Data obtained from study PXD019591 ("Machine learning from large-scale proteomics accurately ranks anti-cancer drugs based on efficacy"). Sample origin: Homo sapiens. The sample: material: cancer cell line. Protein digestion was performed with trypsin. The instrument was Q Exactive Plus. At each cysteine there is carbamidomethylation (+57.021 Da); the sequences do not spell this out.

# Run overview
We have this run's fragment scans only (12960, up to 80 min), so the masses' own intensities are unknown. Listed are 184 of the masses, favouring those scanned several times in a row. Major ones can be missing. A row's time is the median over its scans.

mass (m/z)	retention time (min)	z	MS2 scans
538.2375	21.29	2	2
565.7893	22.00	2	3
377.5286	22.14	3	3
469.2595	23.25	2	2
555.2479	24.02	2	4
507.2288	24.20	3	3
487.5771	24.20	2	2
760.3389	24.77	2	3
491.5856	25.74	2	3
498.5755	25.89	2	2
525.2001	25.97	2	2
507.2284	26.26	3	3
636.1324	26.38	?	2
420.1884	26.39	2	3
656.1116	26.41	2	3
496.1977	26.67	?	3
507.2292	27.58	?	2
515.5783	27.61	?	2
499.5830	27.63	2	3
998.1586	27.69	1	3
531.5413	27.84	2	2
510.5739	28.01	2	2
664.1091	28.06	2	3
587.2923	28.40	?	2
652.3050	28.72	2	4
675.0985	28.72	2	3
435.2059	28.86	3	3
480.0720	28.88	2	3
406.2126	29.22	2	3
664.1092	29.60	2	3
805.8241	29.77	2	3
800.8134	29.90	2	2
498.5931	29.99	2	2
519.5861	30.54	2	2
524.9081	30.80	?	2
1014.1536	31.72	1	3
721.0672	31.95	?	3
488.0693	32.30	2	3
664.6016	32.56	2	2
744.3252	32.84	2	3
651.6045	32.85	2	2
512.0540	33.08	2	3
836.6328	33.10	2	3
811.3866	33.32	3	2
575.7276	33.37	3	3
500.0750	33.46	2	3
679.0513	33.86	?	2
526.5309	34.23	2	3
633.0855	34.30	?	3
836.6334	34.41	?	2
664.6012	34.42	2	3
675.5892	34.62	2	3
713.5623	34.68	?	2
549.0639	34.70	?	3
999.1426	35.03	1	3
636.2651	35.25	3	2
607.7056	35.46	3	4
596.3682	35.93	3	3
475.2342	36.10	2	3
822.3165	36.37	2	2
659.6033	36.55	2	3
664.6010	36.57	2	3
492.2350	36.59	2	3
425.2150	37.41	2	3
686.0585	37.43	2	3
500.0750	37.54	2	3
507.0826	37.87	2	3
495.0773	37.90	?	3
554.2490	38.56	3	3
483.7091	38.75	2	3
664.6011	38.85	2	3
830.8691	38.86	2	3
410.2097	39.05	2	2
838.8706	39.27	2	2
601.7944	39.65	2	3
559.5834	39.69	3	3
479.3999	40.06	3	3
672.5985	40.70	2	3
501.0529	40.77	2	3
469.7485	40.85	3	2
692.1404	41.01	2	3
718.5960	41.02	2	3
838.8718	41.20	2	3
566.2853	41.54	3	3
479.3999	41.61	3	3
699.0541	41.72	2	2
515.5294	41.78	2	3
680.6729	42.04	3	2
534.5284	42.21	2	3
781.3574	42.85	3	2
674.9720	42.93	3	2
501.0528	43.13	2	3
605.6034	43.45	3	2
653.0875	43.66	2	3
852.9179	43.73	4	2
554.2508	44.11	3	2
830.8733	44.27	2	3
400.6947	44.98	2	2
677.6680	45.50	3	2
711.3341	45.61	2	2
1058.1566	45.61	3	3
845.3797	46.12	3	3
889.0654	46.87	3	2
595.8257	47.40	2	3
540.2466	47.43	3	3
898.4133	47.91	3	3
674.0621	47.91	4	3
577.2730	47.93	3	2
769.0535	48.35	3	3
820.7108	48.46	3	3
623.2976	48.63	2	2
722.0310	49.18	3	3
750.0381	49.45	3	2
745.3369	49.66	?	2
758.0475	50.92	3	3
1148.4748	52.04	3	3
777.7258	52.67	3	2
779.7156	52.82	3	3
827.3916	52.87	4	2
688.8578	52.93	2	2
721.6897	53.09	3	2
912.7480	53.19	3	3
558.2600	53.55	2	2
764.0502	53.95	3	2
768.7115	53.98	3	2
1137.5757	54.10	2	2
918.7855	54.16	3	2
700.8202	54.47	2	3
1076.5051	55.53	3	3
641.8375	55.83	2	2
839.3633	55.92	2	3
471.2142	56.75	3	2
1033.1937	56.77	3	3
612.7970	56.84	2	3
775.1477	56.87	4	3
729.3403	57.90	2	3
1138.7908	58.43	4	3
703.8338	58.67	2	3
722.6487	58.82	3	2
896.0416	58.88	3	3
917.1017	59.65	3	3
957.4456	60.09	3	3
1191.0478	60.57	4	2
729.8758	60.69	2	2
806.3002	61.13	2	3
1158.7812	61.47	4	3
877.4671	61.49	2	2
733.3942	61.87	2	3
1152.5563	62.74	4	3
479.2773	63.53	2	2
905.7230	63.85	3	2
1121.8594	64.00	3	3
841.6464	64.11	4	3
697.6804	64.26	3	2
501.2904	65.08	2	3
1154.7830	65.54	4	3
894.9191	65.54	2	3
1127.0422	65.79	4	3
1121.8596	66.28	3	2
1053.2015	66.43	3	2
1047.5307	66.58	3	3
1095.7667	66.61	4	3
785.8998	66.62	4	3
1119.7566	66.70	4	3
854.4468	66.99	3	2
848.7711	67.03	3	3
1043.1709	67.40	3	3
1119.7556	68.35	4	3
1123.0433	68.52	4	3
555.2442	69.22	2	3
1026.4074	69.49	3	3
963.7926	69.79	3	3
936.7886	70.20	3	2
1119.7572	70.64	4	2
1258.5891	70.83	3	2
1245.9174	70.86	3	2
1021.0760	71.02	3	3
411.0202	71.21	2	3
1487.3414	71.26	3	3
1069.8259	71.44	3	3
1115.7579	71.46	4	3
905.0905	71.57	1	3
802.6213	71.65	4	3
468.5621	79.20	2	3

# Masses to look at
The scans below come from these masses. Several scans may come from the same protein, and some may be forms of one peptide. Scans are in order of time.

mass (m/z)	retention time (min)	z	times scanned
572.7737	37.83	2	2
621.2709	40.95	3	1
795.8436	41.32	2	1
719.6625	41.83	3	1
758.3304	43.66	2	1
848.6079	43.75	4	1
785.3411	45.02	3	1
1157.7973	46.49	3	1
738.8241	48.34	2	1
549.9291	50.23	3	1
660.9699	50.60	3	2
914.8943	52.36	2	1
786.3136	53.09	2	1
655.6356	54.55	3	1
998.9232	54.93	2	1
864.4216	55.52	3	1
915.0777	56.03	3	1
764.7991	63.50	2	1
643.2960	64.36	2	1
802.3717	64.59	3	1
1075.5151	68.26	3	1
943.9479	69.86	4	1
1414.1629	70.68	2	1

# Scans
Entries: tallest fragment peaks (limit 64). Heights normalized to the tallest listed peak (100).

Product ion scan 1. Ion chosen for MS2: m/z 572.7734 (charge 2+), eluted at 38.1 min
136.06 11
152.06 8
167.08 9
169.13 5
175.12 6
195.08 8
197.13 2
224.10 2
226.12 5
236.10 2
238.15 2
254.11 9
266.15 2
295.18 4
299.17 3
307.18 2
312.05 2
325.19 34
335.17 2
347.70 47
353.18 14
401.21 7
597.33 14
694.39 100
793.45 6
Peak annotations:
169.13  int(PV-CO)
175.12  y1
197.13  int(PV)
254.11  b3-H3PO4
299.17  y5^2
347.70  y6^2
353.18  b4-H3PO4
401.21  y3
597.33  y5
694.39  y6
793.45  y7
Match: SS(ph)PVPPVPER (0.85); or S(ph)SPVPPVPER (0.15)

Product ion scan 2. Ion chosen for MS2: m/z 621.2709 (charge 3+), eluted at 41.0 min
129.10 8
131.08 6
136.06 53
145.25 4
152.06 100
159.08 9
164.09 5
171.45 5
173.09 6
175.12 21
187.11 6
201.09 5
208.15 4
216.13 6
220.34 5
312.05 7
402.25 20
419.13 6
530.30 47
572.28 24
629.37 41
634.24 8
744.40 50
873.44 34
Peak annotations:
131.08  int(SA-CO)
159.08  int(SA)
173.09  int(AE-CO)
175.12  y1
187.11  int(VS)
201.09  int(AE)
216.13  b2
402.25  y3
530.30  y4
629.37  y5
744.40  y6
873.44  y7
Match: SKS(ph)M(ox)SDVSAEDVQNLR (0.35); or SKSM(ox)S(ph)DVSAEDVQNLR (0.35); or SKSM(ox)SDVS(ph)AEDVQNLR (0.20); or S(ph)KSM(ox)SDVSAEDVQNLR (0.05)

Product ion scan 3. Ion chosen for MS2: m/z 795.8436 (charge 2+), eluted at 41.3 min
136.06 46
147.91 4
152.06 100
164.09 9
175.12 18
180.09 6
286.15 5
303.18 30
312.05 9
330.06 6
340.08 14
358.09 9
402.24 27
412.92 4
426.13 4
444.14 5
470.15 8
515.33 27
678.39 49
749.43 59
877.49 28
Peak annotations:
175.12  y1
286.15  y2-NH3
303.18  y2
402.24  y3
515.33  y4
678.39  y5
749.43  y6
877.49  y7
Match: TSDS(ph)DQQAYLVQR (0.55); or TS(ph)DSDQQAYLVQR (0.35); or T(ph)SDSDQQAYLVQR (0.10)

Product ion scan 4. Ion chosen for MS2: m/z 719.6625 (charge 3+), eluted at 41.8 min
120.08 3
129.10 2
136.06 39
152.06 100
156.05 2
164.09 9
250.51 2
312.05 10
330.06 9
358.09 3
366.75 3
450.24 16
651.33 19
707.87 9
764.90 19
Peak annotations:
450.24  y9^2
651.33  y13^2
707.87  y14^2
764.90  y15^2
Match: S(ph)TSCINLSVTDAGGSAQRPR (0.25); or STS(ph)CINLSVTDAGGSAQRPR (0.20); or ST(ph)SCINLSVTDAGGSAQRPR (0.10)

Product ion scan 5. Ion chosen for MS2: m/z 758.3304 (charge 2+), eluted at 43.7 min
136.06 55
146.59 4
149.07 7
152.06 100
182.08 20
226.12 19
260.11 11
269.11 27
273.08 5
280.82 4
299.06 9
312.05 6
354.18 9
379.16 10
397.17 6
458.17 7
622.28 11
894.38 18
Peak annotations:
182.08  y1
260.11  b2
269.11  y2
354.18  int(PQQ)
379.16  y3-H2O
397.17  y3
458.17  b4-H3PO4
622.28  y5
894.38  b7
Match: MQES(ph)PKLPQQSY (0.99)

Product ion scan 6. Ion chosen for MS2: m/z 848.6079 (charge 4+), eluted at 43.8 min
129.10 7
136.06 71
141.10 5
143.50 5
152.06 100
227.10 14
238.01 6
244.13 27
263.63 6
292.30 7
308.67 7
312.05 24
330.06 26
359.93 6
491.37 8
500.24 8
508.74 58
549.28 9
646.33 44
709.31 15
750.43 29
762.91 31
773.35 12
Peak annotations:
227.10  y2-NH3
244.13  y2
500.24  y10-NH3^2
508.74  y10^2
549.28  y5
646.33  y6
773.35  y8-NH3
Match: LEEGVASDEEAEEAQPGSGPS(ph)PEPEGSPPAHPQ (0.40); or LEEGVASDEEAEEAQPGS(ph)GPSPEPEGSPPAHPQ (0.10); or LEEGVAS(ph)DEEAEEAQPGSGPSPEPEGSPPAHPQ (0.10)

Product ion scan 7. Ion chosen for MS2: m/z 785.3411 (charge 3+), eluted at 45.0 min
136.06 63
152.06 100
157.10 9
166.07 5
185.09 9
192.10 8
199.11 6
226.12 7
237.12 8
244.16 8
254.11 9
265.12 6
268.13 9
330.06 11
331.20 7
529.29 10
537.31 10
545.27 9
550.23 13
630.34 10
Peak annotations:
157.10  y3-H2O^2
237.12  a2
244.16  y2
265.12  b2
331.20  y3
529.29  y5
550.23  y9^2
630.34  y6
Match: YTPTSPSYSPSSPEY(ph)TPTSPK (0.50); or YTPTSPSYSPSSPEYT(ph)PTSPK (0.15); or YTPTSPSYSPSS(ph)PEYTPTSPK (0.05)

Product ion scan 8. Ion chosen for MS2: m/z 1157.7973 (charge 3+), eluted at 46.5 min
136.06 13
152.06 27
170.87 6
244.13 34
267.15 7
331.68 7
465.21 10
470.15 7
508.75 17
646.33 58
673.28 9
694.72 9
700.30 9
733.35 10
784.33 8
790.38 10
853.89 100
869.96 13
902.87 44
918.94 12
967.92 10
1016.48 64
Peak annotations:
244.13  y2
508.75  y10^2
646.33  y6
733.35  y7
790.38  y8
853.89  y18-H3PO4^2
902.87  y18^2
1016.48  y10
Match: LEEGVAS(ph)DEEAEEAQPGSGPS(ph)PEPEGSPPAHPQ (0.50); or LEEGVAS(ph)DEEAEEAQPGS(ph)GPSPEPEGSPPAHPQ (0.10)

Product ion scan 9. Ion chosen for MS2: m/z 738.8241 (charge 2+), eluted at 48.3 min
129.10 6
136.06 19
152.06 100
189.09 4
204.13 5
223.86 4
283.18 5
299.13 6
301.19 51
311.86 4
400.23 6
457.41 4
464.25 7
Peak annotations:
129.10  y1-H2O
189.09  b2
204.13  y2
283.18  y3-H2O
299.13  b3-H2O
301.19  y3
464.25  y4
Match: TSQLGDS(ph)PFYPGK (0.85)

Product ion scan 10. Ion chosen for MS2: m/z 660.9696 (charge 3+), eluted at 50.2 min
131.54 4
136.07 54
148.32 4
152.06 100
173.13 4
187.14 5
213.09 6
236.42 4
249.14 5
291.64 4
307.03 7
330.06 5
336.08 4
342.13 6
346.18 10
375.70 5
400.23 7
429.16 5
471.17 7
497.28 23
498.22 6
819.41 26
Peak annotations:
173.13  a2
249.14  y4^2
346.18  b3-H2O
375.70  y7-H3PO4^2
400.23  y3
497.28  y4
Match: ISYIPDEEVSS(ph)PSPPQR (0.35); or ISYIPDEEVSSPS(ph)PPQR (0.20)

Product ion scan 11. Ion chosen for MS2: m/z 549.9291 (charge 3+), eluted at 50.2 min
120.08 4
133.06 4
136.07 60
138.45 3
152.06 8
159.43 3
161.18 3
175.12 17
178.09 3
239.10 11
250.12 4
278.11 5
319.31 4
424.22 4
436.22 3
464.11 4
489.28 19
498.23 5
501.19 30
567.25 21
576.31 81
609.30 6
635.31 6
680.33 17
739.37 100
Peak annotations:
136.07  immonium Y
175.12  y1
489.28  y4
576.31  y5
739.37  y6
Match: LS(ph)SATANALYSSNLR (0.35); or LSS(ph)ATANALYSSNLR (0.30); or LSSAT(ph)ANALYSSNLR (0.25)

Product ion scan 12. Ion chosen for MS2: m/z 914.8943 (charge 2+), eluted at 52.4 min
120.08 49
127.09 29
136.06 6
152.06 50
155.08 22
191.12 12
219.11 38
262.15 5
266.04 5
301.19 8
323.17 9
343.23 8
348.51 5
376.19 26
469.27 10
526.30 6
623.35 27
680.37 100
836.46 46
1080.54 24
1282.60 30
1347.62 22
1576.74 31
Peak annotations:
120.08  immonium F
127.09  int(GP-CO)
155.08  int(GP)
191.12  a2
219.11  b2
301.19  y3
323.17  int(PGPA)
469.27  y5
526.30  y6
623.35  y7
680.37  y8
836.46  y10
1080.54  y12
Match: FAFS(ph)SEDEGVGPGPAGPK (0.50); or FAFSS(ph)EDEGVGPGPAGPK (0.35)

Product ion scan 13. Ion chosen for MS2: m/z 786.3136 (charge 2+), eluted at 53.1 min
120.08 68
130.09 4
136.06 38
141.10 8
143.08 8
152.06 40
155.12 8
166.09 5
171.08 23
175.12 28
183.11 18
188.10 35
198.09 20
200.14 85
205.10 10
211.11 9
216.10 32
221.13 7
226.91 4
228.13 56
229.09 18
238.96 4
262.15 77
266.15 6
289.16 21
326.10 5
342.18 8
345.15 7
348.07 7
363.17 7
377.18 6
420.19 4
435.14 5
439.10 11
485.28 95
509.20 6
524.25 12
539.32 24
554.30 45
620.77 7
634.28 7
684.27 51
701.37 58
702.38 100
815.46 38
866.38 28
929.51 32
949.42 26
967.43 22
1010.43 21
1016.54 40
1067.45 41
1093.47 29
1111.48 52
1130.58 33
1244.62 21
Peak annotations:
120.08  immonium F
175.12  y1
188.10  a2
198.09  b2-H2O
216.10  b2
262.15  y2
345.15  b3-H2O
363.17  b3
377.18  y3
420.19  b4
524.25  y4
684.27  y5
866.38  y7-H3PO4
967.43  y8-H3PO4
1111.48  y10-H3PO4
Match: NTFGSTS(ph)LCFDSR (0.90); or NTFGST(ph)SLCFDSR (0.05)

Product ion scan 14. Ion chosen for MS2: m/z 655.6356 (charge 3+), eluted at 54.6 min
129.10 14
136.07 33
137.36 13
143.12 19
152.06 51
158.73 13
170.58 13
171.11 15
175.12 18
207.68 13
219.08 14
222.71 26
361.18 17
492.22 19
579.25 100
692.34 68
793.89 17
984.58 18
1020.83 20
Peak annotations:
143.12  a2
171.11  b2
175.12  y1
219.08  int(SM)
361.18  y3
492.22  y4
579.25  y5
692.34  y6
Match: VAPLWHSSS(ph)EVISMADR (0.30); or VAPLWHS(ph)SSEVISMADR (0.30); or VAPLWHSS(ph)SEVISMADR (0.30)

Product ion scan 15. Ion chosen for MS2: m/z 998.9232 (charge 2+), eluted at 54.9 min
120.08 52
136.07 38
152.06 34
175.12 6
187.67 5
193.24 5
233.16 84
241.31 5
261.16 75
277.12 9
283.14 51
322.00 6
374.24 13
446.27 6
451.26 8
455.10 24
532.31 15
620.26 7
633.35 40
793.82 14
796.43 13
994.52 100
Peak annotations:
120.08  immonium F
233.16  a2
261.16  b2
374.24  y4
532.31  y6
620.26  b5
633.35  y7
796.43  y8
994.52  y10
Match: FLEDDTS(ph)DPTYTSALGGK (0.55); or FLEDDT(ph)SDPTYTSALGGK (0.35)

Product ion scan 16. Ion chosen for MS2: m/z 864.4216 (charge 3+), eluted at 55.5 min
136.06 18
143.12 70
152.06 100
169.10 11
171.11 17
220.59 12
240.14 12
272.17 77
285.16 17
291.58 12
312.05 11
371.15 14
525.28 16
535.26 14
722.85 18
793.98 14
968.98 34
Peak annotations:
143.12  a2
169.10  int(PA)
171.11  b2
272.17  y2
285.16  b3
371.15  int(PDGT)
525.28  y5-H3PO4
968.98  y19^2
Match: GLNPDGTPALSTLGGFSPASKPSS(ph)PR (0.55)

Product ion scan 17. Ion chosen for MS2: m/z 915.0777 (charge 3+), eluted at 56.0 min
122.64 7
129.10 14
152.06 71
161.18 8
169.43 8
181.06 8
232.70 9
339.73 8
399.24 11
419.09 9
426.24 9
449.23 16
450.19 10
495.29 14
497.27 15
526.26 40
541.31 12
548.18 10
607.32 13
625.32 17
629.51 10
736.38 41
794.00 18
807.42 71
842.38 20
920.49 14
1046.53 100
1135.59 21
Peak annotations:
129.10  y1-H2O
449.23  y4
526.26  b5
548.18  int(PS(ph)PDA)
607.32  b6-H2O
625.32  b6
736.38  y7
807.42  y8
920.49  y9
1135.59  y11
Match: TPNNVVST(ph)PAPS(ph)PDASQLASSLSSQK (0.70); or TPNNVVS(ph)TPAPS(ph)PDASQLASSLSSQK (0.15)

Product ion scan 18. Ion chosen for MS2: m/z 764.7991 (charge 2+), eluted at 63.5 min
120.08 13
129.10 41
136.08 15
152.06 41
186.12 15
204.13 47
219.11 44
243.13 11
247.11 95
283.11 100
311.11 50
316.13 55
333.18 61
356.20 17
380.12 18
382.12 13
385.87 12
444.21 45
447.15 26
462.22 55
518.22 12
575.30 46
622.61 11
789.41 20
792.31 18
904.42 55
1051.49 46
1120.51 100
Peak annotations:
120.08  immonium F
129.10  y1-H2O
136.08  immonium Y
186.12  y2-H2O
204.13  y2
243.13  int(LE)
247.11  b2-CH4SO
283.11  a2
311.11  b2
333.18  y3
380.12  b3-H3PO4
444.21  y4-H2O
462.22  y4
575.30  y5
904.42  y8
1051.49  y9
1120.51  y10-H3PO4
Match: M(ox)YS(ph)FDDVLEEGK (0.99)

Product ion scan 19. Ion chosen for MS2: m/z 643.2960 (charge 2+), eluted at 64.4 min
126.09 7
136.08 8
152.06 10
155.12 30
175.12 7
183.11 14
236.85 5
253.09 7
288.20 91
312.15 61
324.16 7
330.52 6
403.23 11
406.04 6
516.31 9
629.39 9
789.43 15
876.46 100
Peak annotations:
175.12  y1
183.11  b2-H3PO4
253.09  a2
288.20  y2
312.15  b3-H3PO4
403.23  y3
516.31  y4
629.39  y5
789.43  y6
876.46  y7
Match: S(ph)LESCLLDLR (0.99)

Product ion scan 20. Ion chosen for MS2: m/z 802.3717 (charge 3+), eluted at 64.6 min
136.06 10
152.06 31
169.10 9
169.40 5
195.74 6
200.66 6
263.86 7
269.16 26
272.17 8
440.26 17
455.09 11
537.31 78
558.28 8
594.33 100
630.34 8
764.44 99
Peak annotations:
169.10  int(PA)
269.16  y5^2
272.17  y2
440.26  y4
537.31  y5
594.33  y6
764.44  y8
Match: NS(ph)PAFLSTDLGDEDVGLGPPAPR (0.45); or NSPAFLS(ph)TDLGDEDVGLGPPAPR (0.10); or NSPAFLST(ph)DLGDEDVGLGPPAPR (0.05)

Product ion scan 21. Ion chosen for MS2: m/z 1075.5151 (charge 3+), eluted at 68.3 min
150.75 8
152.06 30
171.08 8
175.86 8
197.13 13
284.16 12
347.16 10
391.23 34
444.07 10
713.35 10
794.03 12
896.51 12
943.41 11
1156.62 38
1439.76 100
Peak annotations:
197.13  int(PV)
284.16  int(PVS)
347.16  int(ASST)
391.23  y3
943.41  b9-H3PO4
1156.62  y10
1439.76  y13
Match: VLQESADMS(ph)PASSTTSLPVSPLTEEPVPFK (0.30); or VLQES(ph)ADMSPASSTTSLPVSPLTEEPVPFK (0.05); or VLQESADMSPAS(ph)STTSLPVSPLTEEPVPFK (0.05); or VLQESADMSPASS(ph)TTSLPVSPLTEEPVPFK (0.05)

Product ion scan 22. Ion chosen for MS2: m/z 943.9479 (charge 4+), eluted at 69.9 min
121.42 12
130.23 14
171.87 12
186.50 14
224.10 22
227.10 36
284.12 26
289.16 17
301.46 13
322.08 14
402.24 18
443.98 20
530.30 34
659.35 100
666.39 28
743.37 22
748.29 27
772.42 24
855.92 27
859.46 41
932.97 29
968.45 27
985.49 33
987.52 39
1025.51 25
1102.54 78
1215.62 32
Peak annotations:
227.10  int(PE)
284.12  int(GPE)
289.16  y2
322.08  int(PGS(ph))
402.24  y3
530.30  y4
659.35  y5
743.37  b7
772.42  y6
855.92  y15-H3PO4^2
859.46  y7
932.97  y17-H3PO4^2
968.45  b10-NH3
985.49  b10
987.52  y8
1102.54  y9
1215.62  y10
Match: FPGDQVVNGAGPELSTGPSPGS(ph)PTLDIDQSIEQLNR (0.60); or FPGDQVVNGAGPELSTGPSPGSPT(ph)LDIDQSIEQLNR (0.15); or FPGDQVVNGAGPELS(ph)TGPSPGSPTLDIDQSIEQLNR (0.05); or FPGDQVVNGAGPELSTGPS(ph)PGSPTLDIDQSIEQLNR (0.05)

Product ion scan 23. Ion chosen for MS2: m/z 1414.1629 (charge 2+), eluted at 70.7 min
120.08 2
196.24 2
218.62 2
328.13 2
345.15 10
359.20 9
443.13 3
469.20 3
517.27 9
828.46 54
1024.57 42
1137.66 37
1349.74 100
Peak annotations:
120.08  immonium F
345.15  b3-H3PO4
359.20  y3
443.13  b3
517.27  y5
828.46  y8
1024.57  y10
1137.66  y11
1349.74  y13
Match: S(ph)QFFEQGSSDSVVPDLPVPTISAPSR (0.85)

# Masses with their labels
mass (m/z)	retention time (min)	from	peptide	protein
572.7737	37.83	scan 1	SS(ph)PVPPVPER (site uncertain)	FAM83H
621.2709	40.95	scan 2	SKS(ph)M(ox)SDVSAEDVQNLR (site uncertain)	LMO7
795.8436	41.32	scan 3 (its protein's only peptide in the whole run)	TSDS(ph)DQQAYLVQR (site uncertain)	OPTN (rests on one peptide)
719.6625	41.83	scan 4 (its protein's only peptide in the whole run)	S(ph)TSCINLSVTDAGGSAQRPR (only a guess)	SPIRE2, if the peptide is right (rests on one peptide)
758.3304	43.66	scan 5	MQES(ph)PKLPQQSY	TACC2
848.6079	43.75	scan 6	LEEGVASDEEAEEAQPGSGPS(ph)PEPEGSPPAHPQ (only a guess)	MYH14, if the peptide is right
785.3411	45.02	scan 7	YTPTSPSYSPSSPEY(ph)TPTSPK (uncertain)	POLR2A, if the peptide is right
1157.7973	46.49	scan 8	LEEGVAS(ph)DEEAEEAQPGSGPS(ph)PEPEGSPPAHPQ (only a guess)	MYH14, if the peptide is right
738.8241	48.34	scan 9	TSQLGDS(ph)PFYPGK	NUP153
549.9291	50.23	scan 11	LS(ph)SATANALYSSNLR (site uncertain)	FAM83H
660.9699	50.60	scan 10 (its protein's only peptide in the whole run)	ISYIPDEEVSS(ph)PSPPQR (only a guess)	IGF2BP2, if the peptide is right (rests on one peptide)
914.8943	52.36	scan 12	FAFS(ph)SEDEGVGPGPAGPK (site uncertain)	MAST3
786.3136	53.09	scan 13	NTFGSTS(ph)LCFDSR (site uncertain)	EXPH5
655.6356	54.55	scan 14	VAPLWHSSS(ph)EVISMADR (site uncertain)	SIPA1L1
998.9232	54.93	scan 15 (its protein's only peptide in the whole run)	FLEDDTS(ph)DPTYTSALGGK (site uncertain)	EPHB2 (rests on one peptide)
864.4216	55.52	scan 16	GLNPDGTPALSTLGGFSPASKPSS(ph)PR (uncertain)	CCNL1, if the peptide is right
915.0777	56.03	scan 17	TPNNVVST(ph)PAPS(ph)PDASQLASSLSSQK (site uncertain)	LMO7
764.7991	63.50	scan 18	M(ox)YS(ph)FDDVLEEGK	LMO7
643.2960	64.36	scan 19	S(ph)LESCLLDLR	FAM83H
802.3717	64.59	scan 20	NS(ph)PAFLSTDLGDEDVGLGPPAPR (only a guess)	SHANK2, if the peptide is right
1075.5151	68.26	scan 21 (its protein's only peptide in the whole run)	VLQESADMS(ph)PASSTTSLPVSPLTEEPVPFK (only a guess)	CCSER1, if the peptide is right (rests on one peptide)
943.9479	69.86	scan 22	FPGDQVVNGAGPELSTGPSPGS(ph)PTLDIDQSIEQLNR (site uncertain)	TNS3
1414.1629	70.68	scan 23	S(ph)QFFEQGSSDSVVPDLPVPTISAPSR	LMO7

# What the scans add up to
- Scans 1, 11 and 19: 3 peptides of Protein FAM83H (FAM83H, Q6ZRV2). These scans cover residues 785-794, 924-933 and 1023-1037 of its 1179 residues.
- Scans 2, 17, 18 and 23: 4 peptides of LIM domain only protein 7 (LMO7, Q8WWI1). These scans cover residues 702-717, 803-814, 949-974 and 1197-1222 of its 1683 residues.